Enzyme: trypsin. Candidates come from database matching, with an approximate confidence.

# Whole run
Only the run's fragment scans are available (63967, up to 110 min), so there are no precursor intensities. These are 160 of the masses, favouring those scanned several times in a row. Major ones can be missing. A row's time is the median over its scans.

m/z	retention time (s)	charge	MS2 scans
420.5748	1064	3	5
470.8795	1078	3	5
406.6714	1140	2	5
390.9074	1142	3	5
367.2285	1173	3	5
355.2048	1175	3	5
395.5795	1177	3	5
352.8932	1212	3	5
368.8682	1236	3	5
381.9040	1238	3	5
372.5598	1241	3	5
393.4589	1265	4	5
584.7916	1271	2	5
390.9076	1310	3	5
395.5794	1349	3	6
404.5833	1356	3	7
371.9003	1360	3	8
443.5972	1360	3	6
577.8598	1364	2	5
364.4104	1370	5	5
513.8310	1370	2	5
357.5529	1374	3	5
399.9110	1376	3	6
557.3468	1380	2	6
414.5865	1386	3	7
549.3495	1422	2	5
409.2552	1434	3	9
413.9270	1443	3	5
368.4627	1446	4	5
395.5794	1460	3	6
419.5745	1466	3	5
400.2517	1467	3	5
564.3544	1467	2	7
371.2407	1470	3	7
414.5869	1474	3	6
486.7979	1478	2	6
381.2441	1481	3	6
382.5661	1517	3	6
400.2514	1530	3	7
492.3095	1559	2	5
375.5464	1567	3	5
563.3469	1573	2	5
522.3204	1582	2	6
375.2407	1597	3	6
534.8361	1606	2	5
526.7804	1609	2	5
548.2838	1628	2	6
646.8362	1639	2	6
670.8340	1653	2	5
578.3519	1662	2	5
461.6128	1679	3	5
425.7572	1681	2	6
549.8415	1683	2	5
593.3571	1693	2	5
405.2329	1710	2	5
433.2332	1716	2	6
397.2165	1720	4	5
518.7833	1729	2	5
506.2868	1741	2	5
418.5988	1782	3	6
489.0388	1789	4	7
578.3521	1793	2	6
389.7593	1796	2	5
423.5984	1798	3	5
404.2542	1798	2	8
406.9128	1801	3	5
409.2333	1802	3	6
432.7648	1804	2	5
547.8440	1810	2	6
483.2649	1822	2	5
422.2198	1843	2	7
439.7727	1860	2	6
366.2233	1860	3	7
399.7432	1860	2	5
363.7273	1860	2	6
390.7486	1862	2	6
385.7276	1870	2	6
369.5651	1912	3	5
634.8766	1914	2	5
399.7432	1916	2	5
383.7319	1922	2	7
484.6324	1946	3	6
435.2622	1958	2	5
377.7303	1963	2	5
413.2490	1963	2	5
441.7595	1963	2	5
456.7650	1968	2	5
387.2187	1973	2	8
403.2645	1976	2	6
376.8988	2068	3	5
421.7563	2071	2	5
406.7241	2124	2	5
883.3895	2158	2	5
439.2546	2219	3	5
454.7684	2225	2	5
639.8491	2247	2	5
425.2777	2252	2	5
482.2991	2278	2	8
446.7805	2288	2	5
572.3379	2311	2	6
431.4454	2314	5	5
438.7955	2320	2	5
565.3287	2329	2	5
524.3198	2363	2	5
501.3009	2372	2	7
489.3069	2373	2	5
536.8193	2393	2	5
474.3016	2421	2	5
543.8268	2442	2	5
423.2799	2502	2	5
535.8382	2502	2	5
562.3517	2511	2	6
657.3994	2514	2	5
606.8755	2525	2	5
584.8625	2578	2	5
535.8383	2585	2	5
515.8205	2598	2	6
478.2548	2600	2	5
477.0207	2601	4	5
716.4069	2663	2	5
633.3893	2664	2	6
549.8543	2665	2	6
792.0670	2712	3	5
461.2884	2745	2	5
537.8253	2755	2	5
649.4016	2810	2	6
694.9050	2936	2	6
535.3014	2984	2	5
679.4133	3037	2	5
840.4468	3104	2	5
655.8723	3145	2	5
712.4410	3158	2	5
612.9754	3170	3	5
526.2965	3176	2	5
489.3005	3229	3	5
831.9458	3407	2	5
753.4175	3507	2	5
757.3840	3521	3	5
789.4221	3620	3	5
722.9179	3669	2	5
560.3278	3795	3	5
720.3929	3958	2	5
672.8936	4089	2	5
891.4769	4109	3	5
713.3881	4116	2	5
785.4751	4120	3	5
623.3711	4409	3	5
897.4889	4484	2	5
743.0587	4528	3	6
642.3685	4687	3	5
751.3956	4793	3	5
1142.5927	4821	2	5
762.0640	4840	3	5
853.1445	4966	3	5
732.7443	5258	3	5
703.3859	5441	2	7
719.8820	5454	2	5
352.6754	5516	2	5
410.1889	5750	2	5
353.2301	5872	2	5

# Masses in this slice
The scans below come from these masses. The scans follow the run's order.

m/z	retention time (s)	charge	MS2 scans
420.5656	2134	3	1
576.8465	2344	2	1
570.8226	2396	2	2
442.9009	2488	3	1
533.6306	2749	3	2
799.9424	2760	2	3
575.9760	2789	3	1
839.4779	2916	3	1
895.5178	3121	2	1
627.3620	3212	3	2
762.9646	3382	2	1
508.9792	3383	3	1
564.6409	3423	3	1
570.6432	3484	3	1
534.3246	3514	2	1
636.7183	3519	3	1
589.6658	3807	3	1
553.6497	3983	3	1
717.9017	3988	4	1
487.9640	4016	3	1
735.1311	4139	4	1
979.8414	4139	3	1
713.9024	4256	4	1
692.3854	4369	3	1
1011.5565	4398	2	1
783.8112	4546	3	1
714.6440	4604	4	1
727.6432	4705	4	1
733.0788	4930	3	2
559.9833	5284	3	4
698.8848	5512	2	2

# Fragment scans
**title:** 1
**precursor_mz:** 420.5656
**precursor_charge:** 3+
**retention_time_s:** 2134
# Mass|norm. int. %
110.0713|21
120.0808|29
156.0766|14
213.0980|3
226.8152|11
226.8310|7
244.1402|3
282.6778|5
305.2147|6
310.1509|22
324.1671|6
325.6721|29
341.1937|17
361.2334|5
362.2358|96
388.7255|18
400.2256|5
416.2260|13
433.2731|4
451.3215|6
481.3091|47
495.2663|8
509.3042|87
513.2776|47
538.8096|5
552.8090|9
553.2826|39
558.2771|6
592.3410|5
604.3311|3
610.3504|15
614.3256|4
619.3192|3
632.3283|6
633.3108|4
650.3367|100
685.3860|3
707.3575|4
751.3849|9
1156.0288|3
Possible peptides:
1. [TMTpro]-GFTPSRPGH (99%)
Marked peaks: 156.0766 (y1), 213.0980 (y2), 310.1509 (y3), 553.2826 (y5), 650.3367 (y6), 325.6721 (y6++), 751.3849 (y7), 362.2358 (b1), 509.3042 (b2), 610.3504 (b3), 552.8090 (b8++), 632.3283 (y6-H2O), 633.3108 (y6-NH3), 592.3410 (b3-H2O), 481.3091 (a2), 244.1402 (internal SR), 341.1937 (internal PSR), 495.2663 (internal PSRPG), 110.0713 (H immonium), 120.0808 (F immonium), 305.2147 (intact tag)

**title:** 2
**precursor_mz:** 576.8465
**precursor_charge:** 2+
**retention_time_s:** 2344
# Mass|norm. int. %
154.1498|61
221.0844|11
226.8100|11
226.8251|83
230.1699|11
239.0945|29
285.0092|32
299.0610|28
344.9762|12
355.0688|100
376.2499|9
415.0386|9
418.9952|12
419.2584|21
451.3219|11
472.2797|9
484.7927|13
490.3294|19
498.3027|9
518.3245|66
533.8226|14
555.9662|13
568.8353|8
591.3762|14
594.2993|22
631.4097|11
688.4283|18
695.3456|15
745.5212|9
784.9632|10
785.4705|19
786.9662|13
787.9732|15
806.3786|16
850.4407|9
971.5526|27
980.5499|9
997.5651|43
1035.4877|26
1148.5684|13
Possible peptides: unassigned

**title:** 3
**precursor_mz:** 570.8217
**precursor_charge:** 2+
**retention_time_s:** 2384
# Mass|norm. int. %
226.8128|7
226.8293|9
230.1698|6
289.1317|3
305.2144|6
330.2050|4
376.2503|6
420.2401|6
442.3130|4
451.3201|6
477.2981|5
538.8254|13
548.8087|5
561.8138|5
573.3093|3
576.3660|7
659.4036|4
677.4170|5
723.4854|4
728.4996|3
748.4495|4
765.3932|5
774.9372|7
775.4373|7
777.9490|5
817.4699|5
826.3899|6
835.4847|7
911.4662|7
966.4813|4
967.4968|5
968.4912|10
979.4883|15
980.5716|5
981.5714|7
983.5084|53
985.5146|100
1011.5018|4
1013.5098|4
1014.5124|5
Possible peptides:
1. [TMTpro]-ATVTASMR (90%)
Marked peaks: 765.3932 (y7), 376.2503 (b1), 477.2981 (b2), 576.3660 (b3), 677.4170 (b4), 748.4495 (b5), 835.4847 (b6), 289.1317 (y2-NH3), 659.4036 (b4-H2O), 817.4699 (b6-H2O), 561.8138 (p-H2O++), 305.2144 (intact tag)

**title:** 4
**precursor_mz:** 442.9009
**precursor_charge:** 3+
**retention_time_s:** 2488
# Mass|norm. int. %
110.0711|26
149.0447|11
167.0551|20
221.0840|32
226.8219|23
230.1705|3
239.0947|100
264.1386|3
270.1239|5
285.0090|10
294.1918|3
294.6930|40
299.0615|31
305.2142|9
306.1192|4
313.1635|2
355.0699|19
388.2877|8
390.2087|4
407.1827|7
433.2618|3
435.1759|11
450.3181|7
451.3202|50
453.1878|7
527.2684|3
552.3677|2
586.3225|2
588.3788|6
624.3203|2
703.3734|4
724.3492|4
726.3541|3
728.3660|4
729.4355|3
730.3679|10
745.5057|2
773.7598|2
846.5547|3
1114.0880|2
Possible peptides:
1. [TMTpro]-WPDPHSQR (90%)
Marked peaks: 390.2087 (y3), 527.2684 (y4), 264.1386 (y4++), 624.3203 (y5), 703.3734 (b3), 110.0711 (H immonium), 305.2142 (intact tag)

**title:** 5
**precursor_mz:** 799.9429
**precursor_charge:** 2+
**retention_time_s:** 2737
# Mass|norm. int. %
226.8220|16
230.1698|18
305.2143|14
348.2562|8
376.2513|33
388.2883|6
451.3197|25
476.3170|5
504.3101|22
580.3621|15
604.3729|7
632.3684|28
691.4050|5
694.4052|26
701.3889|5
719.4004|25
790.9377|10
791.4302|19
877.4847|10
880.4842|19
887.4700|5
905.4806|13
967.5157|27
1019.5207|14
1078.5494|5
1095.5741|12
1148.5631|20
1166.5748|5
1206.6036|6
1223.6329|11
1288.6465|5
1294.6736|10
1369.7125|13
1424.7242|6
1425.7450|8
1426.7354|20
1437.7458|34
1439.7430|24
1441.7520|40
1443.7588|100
Possible peptides:
1. [TMTpro]-AQQSWNEK[TMTpro] (99%)
Marked peaks: 451.3197 (y1), 580.3621 (y2), 694.4052 (y3), 880.4842 (y4), 967.5157 (y5), 1095.5741 (y6), 1223.6329 (y7), 376.2513 (b1), 504.3101 (b2), 632.3684 (b3), 719.4004 (b4), 905.4806 (b5), 1019.5207 (b6), 1148.5631 (b7), 1078.5494 (y6-NH3), 1206.6036 (y7-NH3), 701.3889 (b4-H2O), 887.4700 (b5-H2O), 348.2562 (a1), 476.3170 (a2), 604.3729 (a3), 691.4050 (a4), 877.4847 (a5), 790.9377 (p-H2O++), 791.4302 (p-NH3++), 305.2143 (intact tag)

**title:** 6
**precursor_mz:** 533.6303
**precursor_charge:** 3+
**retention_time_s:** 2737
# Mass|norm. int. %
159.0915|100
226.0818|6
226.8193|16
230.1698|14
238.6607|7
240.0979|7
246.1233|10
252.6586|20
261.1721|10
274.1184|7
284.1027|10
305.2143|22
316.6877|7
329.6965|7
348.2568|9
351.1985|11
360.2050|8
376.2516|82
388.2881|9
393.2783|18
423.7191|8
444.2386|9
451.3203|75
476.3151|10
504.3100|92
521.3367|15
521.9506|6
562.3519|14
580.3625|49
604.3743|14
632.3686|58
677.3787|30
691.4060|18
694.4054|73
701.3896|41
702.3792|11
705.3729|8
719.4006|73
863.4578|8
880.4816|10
The same neutral mass as scan 5, in a different charge state and at about the same time. Shared peaks include scan 5's b1, b2, b3, b4, y1, y2, y3 and y4.
Possible peptides:
1. [TMTpro]-AQQSWNEK[TMTpro] (99%)
Marked peaks: 451.3203 (y1), 580.3625 (y2), 694.4054 (y3), 880.4816 (y4), 376.2516 (b1), 504.3100 (b2), 632.3686 (b3), 719.4006 (b4), 562.3519 (y2-H2O), 677.3787 (y3-NH3), 863.4578 (y4-NH3), 701.3896 (b4-H2O), 702.3792 (b4-NH3), 348.2568 (a1), 476.3151 (a2), 604.3743 (a3), 691.4060 (a4), 246.1233 (internal SW-CO), 274.1184 (internal SW), 159.0915 (W immonium), 305.2143 (intact tag)

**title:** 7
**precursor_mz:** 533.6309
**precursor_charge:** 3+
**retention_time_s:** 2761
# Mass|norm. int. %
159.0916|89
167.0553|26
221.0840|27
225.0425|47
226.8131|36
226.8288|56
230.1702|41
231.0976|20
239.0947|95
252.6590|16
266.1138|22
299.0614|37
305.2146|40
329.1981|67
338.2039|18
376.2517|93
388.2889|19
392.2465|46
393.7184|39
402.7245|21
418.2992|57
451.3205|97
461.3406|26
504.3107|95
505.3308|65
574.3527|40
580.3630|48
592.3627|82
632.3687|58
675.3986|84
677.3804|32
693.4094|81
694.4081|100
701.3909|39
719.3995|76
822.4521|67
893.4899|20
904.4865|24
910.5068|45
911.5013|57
The same neutral mass as scan 5, at another charge and at about the same time. Shared peaks include scan 5's b1, b2, b3, b4, y1, y2 and y3.
Possible peptides:
1. [TMTpro]-AQQSWNEK[TMTpro] (99%)
Marked peaks: 451.3205 (y1), 580.3630 (y2), 694.4081 (y3), 376.2517 (b1), 504.3107 (b2), 632.3687 (b3), 719.3995 (b4), 677.3804 (y3-NH3), 701.3909 (b4-H2O), 159.0916 (W immonium), 305.2146 (intact tag)

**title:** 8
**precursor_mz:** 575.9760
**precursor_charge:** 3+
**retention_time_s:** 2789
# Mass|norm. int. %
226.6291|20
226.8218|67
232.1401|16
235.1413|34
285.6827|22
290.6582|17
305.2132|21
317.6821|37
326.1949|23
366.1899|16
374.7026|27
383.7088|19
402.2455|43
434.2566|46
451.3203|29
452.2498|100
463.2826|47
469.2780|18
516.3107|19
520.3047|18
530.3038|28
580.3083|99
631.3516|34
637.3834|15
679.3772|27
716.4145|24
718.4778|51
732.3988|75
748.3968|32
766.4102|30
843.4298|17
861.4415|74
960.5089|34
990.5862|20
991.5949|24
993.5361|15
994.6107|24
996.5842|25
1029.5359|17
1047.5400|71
Possible peptides:
1. [TMTpro]-M[Oxidation]QVSVETTQGLGR (99%)
Marked peaks: 232.1401 (y2), 402.2455 (y4), 530.3038 (y5), 631.3516 (y6), 732.3988 (y7), 861.4415 (y8), 960.5089 (y9), 1047.5400 (y10), 452.2498 (b1), 580.3083 (b2), 679.3772 (b3), 766.4102 (b4), 843.4298 (y8-H2O), 1029.5359 (y10-H2O), 516.3107 (b2-CH4SO), 748.3968 (b4-H2O), 305.2132 (intact tag)

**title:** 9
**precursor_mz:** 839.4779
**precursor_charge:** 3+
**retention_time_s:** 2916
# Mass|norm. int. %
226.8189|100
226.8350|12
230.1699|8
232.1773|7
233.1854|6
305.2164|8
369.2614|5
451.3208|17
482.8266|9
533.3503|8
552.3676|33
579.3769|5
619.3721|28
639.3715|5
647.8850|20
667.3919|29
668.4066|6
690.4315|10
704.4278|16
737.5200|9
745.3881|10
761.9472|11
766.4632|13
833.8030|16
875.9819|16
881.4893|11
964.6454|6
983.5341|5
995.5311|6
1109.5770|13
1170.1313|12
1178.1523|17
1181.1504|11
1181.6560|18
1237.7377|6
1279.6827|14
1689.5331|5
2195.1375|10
Possible peptides:
1. [TMTpro]-K[TMTpro]VQTGDGINNDVDTK[TMTpro] (99%)
Marked peaks: 451.3208 (y1), 552.3676 (y2), 667.3919 (y3), 766.4632 (y4), 881.4893 (y5), 995.5311 (y6), 1109.5770 (y7), 1279.6827 (y9), 737.5200 (b1), 369.2614 (b1++), 964.6454 (b3), 482.8266 (b3++), 533.3503 (b4++), 1237.7377 (b6), 619.3721 (b6++), 647.8850 (b7++), 704.4278 (b8++), 875.9819 (b11++), 639.3715 (b7-NH3++), 833.8030 (p-NH3+++), 305.2164 (intact tag)

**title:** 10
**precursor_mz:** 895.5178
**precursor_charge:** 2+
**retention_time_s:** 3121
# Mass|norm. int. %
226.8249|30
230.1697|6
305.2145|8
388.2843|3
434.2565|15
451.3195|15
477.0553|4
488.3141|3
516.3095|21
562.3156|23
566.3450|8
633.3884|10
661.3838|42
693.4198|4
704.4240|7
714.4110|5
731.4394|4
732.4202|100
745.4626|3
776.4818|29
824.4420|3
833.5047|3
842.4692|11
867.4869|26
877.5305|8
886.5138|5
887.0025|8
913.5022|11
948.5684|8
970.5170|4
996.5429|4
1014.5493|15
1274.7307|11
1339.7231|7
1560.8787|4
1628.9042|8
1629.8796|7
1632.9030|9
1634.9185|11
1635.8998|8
Possible peptides:
1. [TMTpro]-PNPTQATPIDK[TMTpro] (99%)
Marked peaks: 451.3195 (y1), 566.3450 (y2), 776.4818 (y4), 877.5305 (y5), 948.5684 (y6), 1274.7307 (y9), 516.3095 (b2), 714.4110 (b4), 842.4692 (b5), 913.5022 (b6), 1014.5493 (b7), 1339.7231 (b10), 996.5429 (b7-H2O), 488.3141 (a2), 886.5138 (p-H2O++), 887.0025 (p-NH3++), 305.2145 (intact tag)

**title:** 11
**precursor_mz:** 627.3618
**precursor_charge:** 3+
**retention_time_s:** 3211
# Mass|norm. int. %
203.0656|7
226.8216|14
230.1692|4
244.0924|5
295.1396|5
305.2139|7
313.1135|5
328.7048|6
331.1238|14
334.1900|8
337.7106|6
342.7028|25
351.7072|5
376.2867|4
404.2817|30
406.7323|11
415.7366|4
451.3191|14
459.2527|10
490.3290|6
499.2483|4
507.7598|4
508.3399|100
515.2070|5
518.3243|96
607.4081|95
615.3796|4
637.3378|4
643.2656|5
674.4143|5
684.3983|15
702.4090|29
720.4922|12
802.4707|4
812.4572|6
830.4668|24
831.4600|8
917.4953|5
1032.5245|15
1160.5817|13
Possible peptides:
1. [TMTpro]-VNPSQSDQIVGK[TMTpro] (99%)
Marked peaks: 451.3191 (y1), 508.3399 (y2), 607.4081 (y3), 720.4922 (y4), 404.2817 (b1), 518.3243 (b2), 615.3796 (b3), 702.4090 (b4), 830.4668 (b5), 917.4953 (b6), 1032.5245 (b7), 1160.5817 (b8), 684.3983 (b4-H2O), 812.4572 (b5-H2O), 376.2867 (a1), 490.3290 (a2), 674.4143 (a4), 802.4707 (a5), 203.0656 (internal SD), 244.0924 (internal DQ), 313.1135 (internal QSD-H2O), 331.1238 (internal QSD), 515.2070 (internal PSQSD), 643.2656 (internal PSQSDQ), 305.2139 (intact tag)

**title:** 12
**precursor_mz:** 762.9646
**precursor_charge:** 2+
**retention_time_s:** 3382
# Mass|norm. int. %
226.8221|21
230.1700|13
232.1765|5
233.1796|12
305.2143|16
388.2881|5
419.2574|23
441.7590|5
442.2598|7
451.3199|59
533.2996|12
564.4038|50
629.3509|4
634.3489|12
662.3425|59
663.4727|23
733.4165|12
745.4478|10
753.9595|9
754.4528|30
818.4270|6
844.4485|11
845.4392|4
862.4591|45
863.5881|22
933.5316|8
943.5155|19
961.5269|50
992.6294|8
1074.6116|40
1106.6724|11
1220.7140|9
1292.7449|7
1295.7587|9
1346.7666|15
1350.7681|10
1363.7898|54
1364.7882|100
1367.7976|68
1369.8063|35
Possible peptides:
1. [TMTpro]-NNEVTVLK[TMTpro] (99%)
Marked peaks: 451.3199 (y1), 564.4038 (y2), 663.4727 (y3), 863.5881 (y5), 992.6294 (y6), 1106.6724 (y7), 419.2574 (b1), 533.2996 (b2), 662.3425 (b3), 862.4591 (b5), 961.5269 (b6), 1074.6116 (b7), 844.4485 (b5-H2O), 845.4392 (b5-NH3), 943.5155 (b6-H2O), 634.3489 (a3), 933.5316 (a6), 753.9595 (p-H2O++), 754.4528 (p-NH3++), 305.2143 (intact tag)

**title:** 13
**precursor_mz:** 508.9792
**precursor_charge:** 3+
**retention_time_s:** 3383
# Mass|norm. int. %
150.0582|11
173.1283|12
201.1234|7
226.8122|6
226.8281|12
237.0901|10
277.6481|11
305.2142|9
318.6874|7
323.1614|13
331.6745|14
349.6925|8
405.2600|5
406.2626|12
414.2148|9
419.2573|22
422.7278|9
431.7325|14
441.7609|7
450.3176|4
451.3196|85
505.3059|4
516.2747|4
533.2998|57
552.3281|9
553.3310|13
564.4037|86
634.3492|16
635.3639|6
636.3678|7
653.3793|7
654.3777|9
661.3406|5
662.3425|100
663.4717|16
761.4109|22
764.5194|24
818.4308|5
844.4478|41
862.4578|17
Same neutral mass as scan 12, at another charge and at about the same time. The peaks in common include scan 12's b1, b2, b3, b5, y1, y2 and y3.
Possible peptides:
1. [TMTpro]-NNEVTVLK[TMTpro] (99%)
Marked peaks: 451.3196 (y1), 564.4037 (y2), 663.4717 (y3), 764.5194 (y4), 419.2573 (b1), 533.2998 (b2), 662.3425 (b3), 761.4109 (b4), 862.4578 (b5), 516.2747 (b2-NH3), 844.4478 (b5-H2O), 505.3059 (a2), 634.3492 (a3), 173.1283 (internal VT-CO), 201.1234 (internal VT), 305.2142 (intact tag)

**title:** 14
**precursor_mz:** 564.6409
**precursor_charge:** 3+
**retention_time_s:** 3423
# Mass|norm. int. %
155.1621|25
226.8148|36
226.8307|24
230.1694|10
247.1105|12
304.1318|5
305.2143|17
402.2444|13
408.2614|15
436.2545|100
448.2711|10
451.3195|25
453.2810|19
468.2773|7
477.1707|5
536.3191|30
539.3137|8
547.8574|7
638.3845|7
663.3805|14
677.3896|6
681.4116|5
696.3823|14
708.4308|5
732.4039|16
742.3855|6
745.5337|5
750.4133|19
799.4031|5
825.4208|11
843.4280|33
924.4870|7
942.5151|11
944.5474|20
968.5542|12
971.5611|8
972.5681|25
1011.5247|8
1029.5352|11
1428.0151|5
Possible peptides:
1. [TMTpro]-MQVSVETT[Dehydrated]QGLGR (40%)
2. [TMTpro]-MQVSVET[Dehydrated]TQGLGR (40%)
3. [TMTpro]-MQVSVE[Dehydrated]TTQGLGR (10%)
Marked peaks (best match): 402.2444 (y4), 843.4280 (y8), 942.5151 (y9), 1029.5352 (y10), 436.2545 (b1), 663.3805 (b3), 750.4133 (b4), 696.3823 (y7-H2O), 825.4208 (y8-H2O), 924.4870 (y9-H2O), 1011.5247 (y10-H2O), 732.4039 (b4-H2O), 408.2614 (a1), 536.3191 (a2), 305.2143 (intact tag)

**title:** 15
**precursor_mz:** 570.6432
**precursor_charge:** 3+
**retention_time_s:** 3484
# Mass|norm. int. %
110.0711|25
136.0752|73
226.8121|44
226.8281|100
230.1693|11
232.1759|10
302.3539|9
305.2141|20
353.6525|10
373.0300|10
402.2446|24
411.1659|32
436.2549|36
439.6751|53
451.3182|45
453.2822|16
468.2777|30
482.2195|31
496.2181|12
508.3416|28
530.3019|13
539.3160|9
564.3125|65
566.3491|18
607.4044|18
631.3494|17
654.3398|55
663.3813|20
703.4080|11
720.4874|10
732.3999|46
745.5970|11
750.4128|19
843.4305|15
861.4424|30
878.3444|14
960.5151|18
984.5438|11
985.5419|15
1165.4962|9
Compared with scan 8, this peptide measures about 16.00 Da lighter. Shared peaks include that scan's y4, y5, y6, y7, y8 and y9. Shifted by that mass: scan 8's b1 to 436.2549, b2 to 564.3125, b3 to 663.3813, b4 to 750.4128.
Possible peptides:
1. [TMTpro]-MQVSVETTQGLGR (99%)
Marked peaks: 402.2446 (y4), 530.3019 (y5), 631.3494 (y6), 732.3999 (y7), 861.4424 (y8), 960.5151 (y9), 436.2549 (b1), 564.3125 (b2), 663.3813 (b3), 750.4128 (b4), 843.4305 (y8-H2O), 305.2141 (intact tag)

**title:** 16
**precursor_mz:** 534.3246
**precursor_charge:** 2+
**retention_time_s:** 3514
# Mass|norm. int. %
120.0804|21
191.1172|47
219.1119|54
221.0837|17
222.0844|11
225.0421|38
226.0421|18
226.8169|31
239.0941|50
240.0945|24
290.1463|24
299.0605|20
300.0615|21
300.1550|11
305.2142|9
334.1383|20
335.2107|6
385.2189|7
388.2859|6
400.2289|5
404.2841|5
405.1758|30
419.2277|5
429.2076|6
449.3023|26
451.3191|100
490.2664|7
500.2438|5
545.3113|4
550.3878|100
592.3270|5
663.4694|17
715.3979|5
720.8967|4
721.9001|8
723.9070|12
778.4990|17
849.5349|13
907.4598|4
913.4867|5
Possible peptides:
1. AFADIVK[TMTpro] (98%)
Marked peaks: 451.3191 (y1), 550.3878 (y2), 663.4694 (y3), 778.4990 (y4), 849.5349 (y5), 219.1119 (b2), 290.1463 (b3), 405.1758 (b4), 500.2438 (b5-H2O), 191.1172 (a2), 300.1550 (internal ADI), 334.1383 (internal FAD), 120.0804 (F immonium), 305.2142 (intact tag)

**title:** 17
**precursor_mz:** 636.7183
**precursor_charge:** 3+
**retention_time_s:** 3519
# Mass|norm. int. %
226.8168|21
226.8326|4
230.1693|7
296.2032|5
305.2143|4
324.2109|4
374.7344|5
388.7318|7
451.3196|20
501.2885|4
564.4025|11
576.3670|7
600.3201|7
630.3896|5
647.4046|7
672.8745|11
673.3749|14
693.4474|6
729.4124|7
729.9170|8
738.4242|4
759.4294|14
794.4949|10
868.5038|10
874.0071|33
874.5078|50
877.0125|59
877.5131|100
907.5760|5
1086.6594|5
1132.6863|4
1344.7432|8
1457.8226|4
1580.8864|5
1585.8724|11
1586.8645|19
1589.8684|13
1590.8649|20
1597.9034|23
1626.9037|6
Possible peptides:
1. [TMTpro]-SVREPQLTELK[TMTpro] (99%)
Marked peaks: 451.3196 (y1), 564.4025 (y2), 693.4474 (y3), 794.4949 (y4), 907.5760 (y5), 1132.6863 (y7), 324.2109 (b3++), 388.7318 (b4++), 501.2885 (b6++), 1344.7432 (b9), 672.8745 (b9++), 1457.8226 (b10), 729.4124 (b10++), 630.3896 (b3-NH3), 759.4294 (b4-NH3), 305.2143 (intact tag), 673.3749 (b9++ iso1), 729.9170 (b10++ iso1)

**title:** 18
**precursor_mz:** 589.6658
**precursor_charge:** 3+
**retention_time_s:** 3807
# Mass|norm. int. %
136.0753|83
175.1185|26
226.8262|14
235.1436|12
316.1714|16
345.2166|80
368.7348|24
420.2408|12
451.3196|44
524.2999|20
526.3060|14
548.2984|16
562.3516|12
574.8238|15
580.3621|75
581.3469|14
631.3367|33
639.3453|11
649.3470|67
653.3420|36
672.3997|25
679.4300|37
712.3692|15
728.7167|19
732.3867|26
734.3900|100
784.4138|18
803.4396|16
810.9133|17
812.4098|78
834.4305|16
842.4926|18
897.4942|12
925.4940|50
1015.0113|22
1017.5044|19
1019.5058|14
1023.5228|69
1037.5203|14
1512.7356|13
Possible peptides:
1. [TMTpro]-DQTYLYVEK[TMTpro] (99%)
Marked peaks: 451.3196 (y1), 580.3621 (y2), 679.4300 (y3), 842.4926 (y4), 420.2408 (b1), 548.2984 (b2), 649.3470 (b3), 812.4098 (b4), 925.4940 (b5), 562.3516 (y2-H2O), 631.3367 (b3-H2O), 784.4138 (a4), 897.4942 (a5), 136.0753 (Y immonium)

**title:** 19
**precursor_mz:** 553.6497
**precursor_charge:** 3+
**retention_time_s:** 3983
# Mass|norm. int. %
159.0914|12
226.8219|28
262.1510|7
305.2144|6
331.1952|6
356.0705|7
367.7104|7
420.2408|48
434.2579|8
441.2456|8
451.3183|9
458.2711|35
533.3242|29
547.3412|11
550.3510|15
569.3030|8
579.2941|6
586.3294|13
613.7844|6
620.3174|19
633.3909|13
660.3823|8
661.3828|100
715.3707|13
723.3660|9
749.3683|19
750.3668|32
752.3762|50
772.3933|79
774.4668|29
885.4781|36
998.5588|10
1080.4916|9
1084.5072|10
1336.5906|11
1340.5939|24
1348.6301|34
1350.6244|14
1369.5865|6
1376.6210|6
Possible peptides:
1. [TMTpro]-DLQILGEQPVSR (99%)
Marked peaks: 262.1510 (y2), 458.2711 (y4), 586.3294 (y5), 715.3707 (y6), 772.3933 (y7), 885.4781 (y8), 998.5588 (y9), 420.2408 (b1), 533.3242 (b2), 661.3828 (b3), 774.4668 (b4), 441.2456 (y4-NH3), 569.3030 (y5-NH3), 633.3909 (a3), 305.2144 (intact tag)

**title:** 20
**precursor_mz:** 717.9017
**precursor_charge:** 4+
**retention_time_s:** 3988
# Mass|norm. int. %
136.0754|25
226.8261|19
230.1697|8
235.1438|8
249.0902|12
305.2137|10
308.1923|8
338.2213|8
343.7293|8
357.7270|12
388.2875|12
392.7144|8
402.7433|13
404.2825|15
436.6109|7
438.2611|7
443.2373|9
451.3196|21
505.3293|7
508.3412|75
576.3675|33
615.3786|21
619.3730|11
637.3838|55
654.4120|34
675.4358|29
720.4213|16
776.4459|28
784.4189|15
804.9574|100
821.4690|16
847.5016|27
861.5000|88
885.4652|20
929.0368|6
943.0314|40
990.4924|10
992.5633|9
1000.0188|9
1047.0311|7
Possible peptides:
1. [TMTpro]-VTAVEAK[TMTpro]EDGIYVTM[Oxidation]EGK[TMTpro] (99%)
Marked peaks: 451.3196 (y1), 508.3412 (y2), 637.3838 (y3), 784.4189 (y4), 392.7144 (y4++), 885.4652 (y5), 443.2373 (y5++), 404.2825 (b1), 505.3293 (b2), 576.3675 (b3), 675.4358 (b4), 654.4120 (b7++), 776.4459 (b9++), 804.9574 (b10++), 861.5000 (b11++), 943.0314 (b12++), 992.5633 (b13++), 619.3730 (y3-H2O), 720.4213 (y4-CH4SO), 821.4690 (y5-CH4SO), 249.0902 (internal TM[Oxidation]), 136.0754 (Y immonium), 305.2137 (intact tag)

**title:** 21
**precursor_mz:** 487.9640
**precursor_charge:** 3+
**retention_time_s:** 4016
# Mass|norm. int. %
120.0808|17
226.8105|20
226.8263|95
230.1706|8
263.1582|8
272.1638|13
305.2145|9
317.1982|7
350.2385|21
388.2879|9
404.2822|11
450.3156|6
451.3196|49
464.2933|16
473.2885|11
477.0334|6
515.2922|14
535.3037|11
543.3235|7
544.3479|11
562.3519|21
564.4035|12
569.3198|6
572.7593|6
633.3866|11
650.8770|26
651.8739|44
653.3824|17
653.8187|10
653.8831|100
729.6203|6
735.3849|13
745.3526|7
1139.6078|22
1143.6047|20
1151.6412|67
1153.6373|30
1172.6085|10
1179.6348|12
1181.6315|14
Possible peptides: unassigned

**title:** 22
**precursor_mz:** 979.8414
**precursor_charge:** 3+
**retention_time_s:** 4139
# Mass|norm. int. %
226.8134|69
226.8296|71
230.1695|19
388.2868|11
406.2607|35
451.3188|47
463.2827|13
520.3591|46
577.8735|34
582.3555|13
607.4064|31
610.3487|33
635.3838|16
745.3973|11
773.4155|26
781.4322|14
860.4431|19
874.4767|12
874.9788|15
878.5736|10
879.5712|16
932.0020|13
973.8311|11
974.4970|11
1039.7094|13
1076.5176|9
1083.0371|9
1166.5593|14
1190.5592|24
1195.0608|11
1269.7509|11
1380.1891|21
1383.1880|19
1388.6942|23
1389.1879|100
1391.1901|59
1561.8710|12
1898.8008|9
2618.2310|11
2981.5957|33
Possible peptides:
1. [TMTpro]-TGFYSSENWYEDDK[TMTpro]GVK[TMTpro] (99%)
Marked peaks: 451.3188 (y1), 607.4064 (y3), 1039.7094 (y4), 520.3591 (y4++), 577.8735 (y5++), 1269.7509 (y6), 635.3838 (y6++), 1561.8710 (y8), 781.4322 (y8++), 874.4767 (y9++), 1083.0371 (y13++), 406.2607 (b1), 463.2827 (b2), 610.3487 (b3), 773.4155 (b4), 860.4431 (b5), 1076.5176 (b7), 1190.5592 (b8), 1898.8008 (b13), 582.3555 (a3), 973.8311 (p-H2O+++), 874.9788 (y9++ iso1)

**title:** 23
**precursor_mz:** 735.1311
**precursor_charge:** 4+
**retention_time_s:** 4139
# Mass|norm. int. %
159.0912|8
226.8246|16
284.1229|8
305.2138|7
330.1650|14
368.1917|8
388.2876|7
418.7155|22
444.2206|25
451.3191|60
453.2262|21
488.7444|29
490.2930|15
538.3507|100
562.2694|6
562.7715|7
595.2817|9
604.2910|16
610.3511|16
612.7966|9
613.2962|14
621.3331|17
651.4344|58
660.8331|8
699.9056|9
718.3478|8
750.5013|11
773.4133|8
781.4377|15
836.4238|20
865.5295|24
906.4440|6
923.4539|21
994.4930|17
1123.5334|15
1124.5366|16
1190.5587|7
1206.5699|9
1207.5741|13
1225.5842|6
Same neutral mass as scan 22, at another charge and at about the same time. Shared peaks include that scan's b3, b4, b8, y1 and y8++.
Possible peptides:
1. [TMTpro]-TGFYSSENWYEDDK[TMTpro]GVK[TMTpro] (90%)
Marked peaks: 451.3191 (y1), 699.9056 (y7++), 781.4377 (y8++), 621.3331 (y10+++), 610.3511 (b3), 773.4133 (b4), 1190.5587 (b8), 159.0912 (W immonium), 305.2138 (intact tag)
Likely co-fragmented peptide: [TMTpro]-GQMNTSAETIDVLSK[TMTpro], charge 3, m/z 734.74; its peaks: 490.2930 (b2), 538.3507 (y2), 651.4344 (y3), 750.5013 (y4), 836.4238 (b5), 865.5295 (y5), 923.4539 (b6), 994.4930 (b7), 1123.5334 (b8)

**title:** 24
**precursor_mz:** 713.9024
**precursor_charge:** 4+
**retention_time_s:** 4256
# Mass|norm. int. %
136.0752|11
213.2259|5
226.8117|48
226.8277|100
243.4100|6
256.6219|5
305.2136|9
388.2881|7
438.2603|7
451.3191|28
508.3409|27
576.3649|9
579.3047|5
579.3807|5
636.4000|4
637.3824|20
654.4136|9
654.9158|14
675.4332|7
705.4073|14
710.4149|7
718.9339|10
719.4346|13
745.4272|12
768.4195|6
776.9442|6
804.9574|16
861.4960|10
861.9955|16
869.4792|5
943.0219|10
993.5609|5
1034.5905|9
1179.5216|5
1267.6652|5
Compared with scan 20, this peptide measures about 16.00 Da lighter. Recurring here: scan 20's b4, b7++, b10++, b11++, b12++, y1, y2 and y3. Shifted by that mass: that scan's y4 to 768.4195, y5 to 869.4792.
Possible peptides:
1. [TMTpro]-VTAVEAK[TMTpro]EDGIYVTMEGK[TMTpro] (99%)
Marked peaks: 451.3191 (y1), 508.3409 (y2), 637.3824 (y3), 768.4195 (y4), 869.4792 (y5), 576.3649 (b3), 675.4332 (b4), 654.4136 (b7++), 718.9339 (b8++), 804.9574 (b10++), 861.4960 (b11++), 943.0219 (b12++), 710.4149 (b8-NH3++), 136.0752 (Y immonium), 305.2136 (intact tag), 654.9158 (b7++ iso1), 719.4346 (b8++ iso1), 861.9955 (b11++ iso1)

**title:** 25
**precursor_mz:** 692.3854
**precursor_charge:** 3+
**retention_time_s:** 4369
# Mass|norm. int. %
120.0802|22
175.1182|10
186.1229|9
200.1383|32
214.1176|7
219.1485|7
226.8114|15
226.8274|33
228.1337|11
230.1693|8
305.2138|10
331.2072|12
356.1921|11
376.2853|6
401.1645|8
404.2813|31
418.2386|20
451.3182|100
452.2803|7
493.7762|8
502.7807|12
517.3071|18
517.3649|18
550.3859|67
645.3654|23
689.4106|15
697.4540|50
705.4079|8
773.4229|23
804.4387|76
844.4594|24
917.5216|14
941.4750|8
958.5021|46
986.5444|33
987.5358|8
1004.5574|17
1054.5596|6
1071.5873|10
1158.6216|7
Possible peptides:
1. [TMTpro]-VLGDDLSLNAQQVSGVR (99%)
Marked peaks: 175.1182 (y1), 331.2072 (y3), 418.2386 (y4), 517.3071 (y5), 645.3654 (y6), 773.4229 (y7), 844.4594 (y8), 958.5021 (y9), 1071.5873 (y10), 1158.6216 (y11), 404.2813 (b1), 517.3649 (b2), 689.4106 (b4), 804.4387 (b5), 917.5216 (b6), 1004.5574 (b7), 941.4750 (y9-NH3), 1054.5596 (y10-NH3), 986.5444 (b7-H2O), 376.2853 (a1), 200.1383 (internal LN-CO), 228.1337 (internal LN), 356.1921 (internal QQV), 401.1645 (internal LGDD), 305.2138 (intact tag)

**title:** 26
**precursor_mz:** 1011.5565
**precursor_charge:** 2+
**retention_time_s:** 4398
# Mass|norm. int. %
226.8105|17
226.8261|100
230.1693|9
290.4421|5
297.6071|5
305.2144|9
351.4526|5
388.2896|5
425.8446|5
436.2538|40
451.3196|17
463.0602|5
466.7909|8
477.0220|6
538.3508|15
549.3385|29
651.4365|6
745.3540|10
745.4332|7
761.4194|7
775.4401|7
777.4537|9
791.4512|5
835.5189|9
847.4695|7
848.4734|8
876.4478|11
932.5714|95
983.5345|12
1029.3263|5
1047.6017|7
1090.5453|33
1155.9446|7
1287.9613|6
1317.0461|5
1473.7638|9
Possible peptides:
1. [TMTpro]-MLPDDVDPPSISK[TMTpro] (99%)
Marked peaks: 451.3196 (y1), 538.3508 (y2), 651.4365 (y3), 835.5189 (y5), 932.5714 (y6), 466.7909 (y6++), 1047.6017 (y7), 1473.7638 (y11), 436.2538 (b1), 549.3385 (b2), 761.4194 (b4), 876.4478 (b5), 1090.5453 (b7), 305.2144 (intact tag)

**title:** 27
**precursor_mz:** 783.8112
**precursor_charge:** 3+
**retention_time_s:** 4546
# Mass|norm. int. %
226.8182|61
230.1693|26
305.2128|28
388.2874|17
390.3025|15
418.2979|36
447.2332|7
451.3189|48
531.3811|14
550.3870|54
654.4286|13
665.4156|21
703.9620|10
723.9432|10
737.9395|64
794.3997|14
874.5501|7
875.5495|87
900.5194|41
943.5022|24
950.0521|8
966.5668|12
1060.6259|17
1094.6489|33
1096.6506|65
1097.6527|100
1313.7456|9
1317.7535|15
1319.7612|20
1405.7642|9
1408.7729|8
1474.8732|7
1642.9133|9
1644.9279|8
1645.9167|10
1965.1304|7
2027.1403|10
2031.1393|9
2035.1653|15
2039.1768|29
Possible peptides:
1. [TMTpro]-ILEN[Ammonia-loss]GEVK[TMTpro]PLDVK[TMTpro] (70%)
Marked peaks: 451.3189 (y1), 550.3870 (y2), 665.4156 (y3), 875.5495 (y5), 654.4286 (y6++), 703.9620 (y7++), 966.5668 (y12++), 418.2979 (b1), 531.3811 (b2), 943.5022 (b6), 1474.8732 (b8), 737.9395 (b8++), 900.5194 (b11++), 950.0521 (b12++), 390.3025 (a1), 305.2128 (intact tag)

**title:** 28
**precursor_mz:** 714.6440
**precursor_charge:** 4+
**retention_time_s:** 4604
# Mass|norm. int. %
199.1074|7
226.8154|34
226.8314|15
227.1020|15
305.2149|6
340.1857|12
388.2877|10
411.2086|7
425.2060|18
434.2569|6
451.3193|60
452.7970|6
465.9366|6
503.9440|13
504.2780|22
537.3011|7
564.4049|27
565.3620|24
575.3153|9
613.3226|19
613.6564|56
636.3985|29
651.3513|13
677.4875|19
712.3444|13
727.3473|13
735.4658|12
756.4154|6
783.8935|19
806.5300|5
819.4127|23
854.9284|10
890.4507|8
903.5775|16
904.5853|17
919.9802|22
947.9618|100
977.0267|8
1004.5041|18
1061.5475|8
Possible peptides:
1. [TMTpro]-SASNENFRDQLAAADIIVANK[TMTpro] (99%)
Marked peaks: 451.3193 (y1), 565.3620 (y2), 636.3985 (y3), 735.4658 (y4), 727.3473 (b10++), 783.8935 (b11++), 819.4127 (b12++), 854.9284 (b13++), 890.4507 (b14++), 947.9618 (b15++), 1004.5041 (b16++), 305.2149 (intact tag)
Likely co-fragmented peptide: [TMTpro]-EYDHIK[TMTpro]DVNDLPELLK[TMTpro], charge 4, m/z 714.16; its peaks: 564.4049 (y2), 677.4875 (y3), 712.3444 (b3), 806.5300 (y4), 903.5775 (y5)

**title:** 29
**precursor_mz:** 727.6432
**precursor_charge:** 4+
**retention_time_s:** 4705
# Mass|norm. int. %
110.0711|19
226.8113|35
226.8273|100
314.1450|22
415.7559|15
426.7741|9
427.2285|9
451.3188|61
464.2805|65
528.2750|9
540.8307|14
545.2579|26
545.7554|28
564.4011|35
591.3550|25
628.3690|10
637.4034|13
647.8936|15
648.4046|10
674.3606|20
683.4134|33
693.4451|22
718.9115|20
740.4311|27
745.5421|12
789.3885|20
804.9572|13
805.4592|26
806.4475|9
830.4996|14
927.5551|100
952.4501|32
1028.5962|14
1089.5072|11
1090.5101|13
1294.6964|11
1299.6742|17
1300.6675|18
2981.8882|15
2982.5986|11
Possible peptides:
1. [TMTpro]-K[TMTpro]DLDTIANEPLHYDWEALR (99%)
Marked peaks: 674.3606 (y5), 789.3885 (y6), 952.4501 (y7), 1089.5072 (y8), 545.2579 (y8++), 426.7741 (b2++), 540.8307 (b4++), 591.3550 (b5++), 647.8936 (b6++), 683.4134 (b7++), 740.4311 (b8++), 804.9572 (b9++), 110.0711 (H immonium), 545.7554 (y8++ iso1), 1090.5101 (y8 iso1)

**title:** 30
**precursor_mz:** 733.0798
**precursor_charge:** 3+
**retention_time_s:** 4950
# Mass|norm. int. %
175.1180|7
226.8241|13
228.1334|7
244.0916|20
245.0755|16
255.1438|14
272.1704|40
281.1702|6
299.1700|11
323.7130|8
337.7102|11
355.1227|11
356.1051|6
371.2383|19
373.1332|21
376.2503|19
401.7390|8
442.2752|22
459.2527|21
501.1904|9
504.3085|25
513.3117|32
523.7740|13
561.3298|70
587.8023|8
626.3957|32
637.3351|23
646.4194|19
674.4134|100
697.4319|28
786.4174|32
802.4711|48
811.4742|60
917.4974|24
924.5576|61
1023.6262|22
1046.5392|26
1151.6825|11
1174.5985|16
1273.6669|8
Possible peptides:
1. [TMTpro]-AQGIQDEQVLNALAAVPR (99%)
Marked peaks: 175.1180 (y1), 272.1704 (y2), 371.2383 (y3), 442.2752 (y4), 513.3117 (y5), 626.3957 (y6), 697.4319 (y7), 811.4742 (y8), 924.5576 (y9), 1023.6262 (y10), 1151.6825 (y11), 376.2503 (b1), 504.3085 (b2), 561.3298 (b3), 674.4134 (b4), 802.4711 (b5), 917.4974 (b6), 1046.5392 (b7), 1174.5985 (b8), 1273.6669 (b9), 255.1438 (y2-NH3), 646.4194 (a4), 228.1334 (internal QV), 244.0916 (internal QD), 245.0755 (internal DE), 299.1700 (internal QGI), 355.1227 (internal QDE-H2O), 373.1332 (internal QDE), 501.1904 (internal QDEQ)

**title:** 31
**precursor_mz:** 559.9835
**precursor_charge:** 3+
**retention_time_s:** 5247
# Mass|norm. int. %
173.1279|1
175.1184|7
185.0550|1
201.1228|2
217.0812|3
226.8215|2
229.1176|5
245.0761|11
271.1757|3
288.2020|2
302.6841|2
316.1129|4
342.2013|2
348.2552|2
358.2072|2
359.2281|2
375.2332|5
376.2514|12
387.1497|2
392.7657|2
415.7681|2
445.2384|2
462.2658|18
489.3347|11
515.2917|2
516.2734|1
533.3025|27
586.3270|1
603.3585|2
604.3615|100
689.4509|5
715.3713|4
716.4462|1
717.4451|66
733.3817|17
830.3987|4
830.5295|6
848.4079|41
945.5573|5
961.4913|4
Possible peptides:
1. [TMTpro]-AIDLIDEAASSIR (99%)
Marked peaks: 175.1184 (y1), 288.2020 (y2), 375.2332 (y3), 462.2658 (y4), 533.3025 (y5), 733.3817 (y7), 848.4079 (y8), 961.4913 (y9), 376.2514 (b1), 489.3347 (b2), 604.3615 (b3), 717.4451 (b4), 830.5295 (b5), 945.5573 (b6), 271.1757 (y2-NH3), 358.2072 (y3-NH3), 445.2384 (y4-NH3), 515.2917 (y5-H2O), 516.2734 (y5-NH3), 586.3270 (y6-H2O), 715.3713 (y7-H2O), 830.3987 (y8-H2O), 348.2552 (a1), 689.4509 (a4), 173.1279 (internal SI-CO), 201.1228 (internal SI), 217.0812 (internal DE-CO), 229.1176 (internal ID), 245.0761 (internal DE), 316.1129 (internal DEA), 342.2013 (internal IDL), 387.1497 (internal DEAA)

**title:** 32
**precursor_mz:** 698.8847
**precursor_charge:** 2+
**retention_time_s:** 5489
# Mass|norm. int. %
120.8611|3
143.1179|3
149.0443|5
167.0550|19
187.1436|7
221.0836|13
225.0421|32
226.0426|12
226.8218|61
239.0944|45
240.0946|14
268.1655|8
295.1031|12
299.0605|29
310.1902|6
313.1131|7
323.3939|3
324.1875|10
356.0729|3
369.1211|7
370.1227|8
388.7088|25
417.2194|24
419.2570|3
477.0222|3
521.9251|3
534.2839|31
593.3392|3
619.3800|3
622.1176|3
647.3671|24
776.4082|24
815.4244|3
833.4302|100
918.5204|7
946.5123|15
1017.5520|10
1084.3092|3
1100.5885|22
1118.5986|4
Possible peptides:
1. [TMTpro]-NDIEGLATLF (99%)
Marked peaks: 419.2570 (b1), 534.2839 (b2), 647.3671 (b3), 776.4082 (b4), 833.4302 (b5), 946.5123 (b6), 1017.5520 (b7), 1118.5986 (b8), 815.4244 (b5-H2O), 1100.5885 (b8-H2O), 918.5204 (a6)

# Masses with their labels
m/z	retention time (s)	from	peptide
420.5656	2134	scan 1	[TMTpro]-GFTPSRPGH
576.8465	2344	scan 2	unknown
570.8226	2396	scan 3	[TMTpro]-ATVTASMR
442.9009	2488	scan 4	[TMTpro]-WPDPHSQR
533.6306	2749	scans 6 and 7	[TMTpro]-AQQSWNEK[TMTpro]
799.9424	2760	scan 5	[TMTpro]-AQQSWNEK[TMTpro]
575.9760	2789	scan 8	[TMTpro]-M[Oxidation]QVSVETTQGLGR
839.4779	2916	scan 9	[TMTpro]-K[TMTpro]VQTGDGINNDVDTK[TMTpro]
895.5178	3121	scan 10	[TMTpro]-PNPTQATPIDK[TMTpro]
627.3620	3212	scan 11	[TMTpro]-VNPSQSDQIVGK[TMTpro]
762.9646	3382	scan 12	[TMTpro]-NNEVTVLK[TMTpro]
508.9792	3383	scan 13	[TMTpro]-NNEVTVLK[TMTpro]
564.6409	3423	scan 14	[TMTpro]-MQVSVETT[Dehydrated]QGLGR (site uncertain)
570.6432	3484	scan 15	[TMTpro]-MQVSVETTQGLGR
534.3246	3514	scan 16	AFADIVK[TMTpro]
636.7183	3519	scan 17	[TMTpro]-SVREPQLTELK[TMTpro]
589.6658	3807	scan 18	[TMTpro]-DQTYLYVEK[TMTpro]
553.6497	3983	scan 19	[TMTpro]-DLQILGEQPVSR
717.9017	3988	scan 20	[TMTpro]-VTAVEAK[TMTpro]EDGIYVTM[Oxidation]EGK[TMTpro]
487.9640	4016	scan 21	unknown
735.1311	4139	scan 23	[TMTpro]-TGFYSSENWYEDDK[TMTpro]GVK[TMTpro]
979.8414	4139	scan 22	[TMTpro]-TGFYSSENWYEDDK[TMTpro]GVK[TMTpro]
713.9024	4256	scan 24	[TMTpro]-VTAVEAK[TMTpro]EDGIYVTMEGK[TMTpro]
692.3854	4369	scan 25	[TMTpro]-VLGDDLSLNAQQVSGVR
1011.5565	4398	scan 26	[TMTpro]-MLPDDVDPPSISK[TMTpro]
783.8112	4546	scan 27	[TMTpro]-ILEN[Ammonia-loss]GEVK[TMTpro]PLDVK[TMTpro] (uncertain)
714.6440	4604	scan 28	[TMTpro]-SASNENFRDQLAAADIIVANK[TMTpro]
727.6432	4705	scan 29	[TMTpro]-K[TMTpro]DLDTIANEPLHYDWEALR
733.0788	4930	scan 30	[TMTpro]-AQGIQDEQVLNALAAVPR
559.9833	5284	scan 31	[TMTpro]-AIDLIDEAASSIR
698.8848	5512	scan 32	[TMTpro]-NDIEGLATLF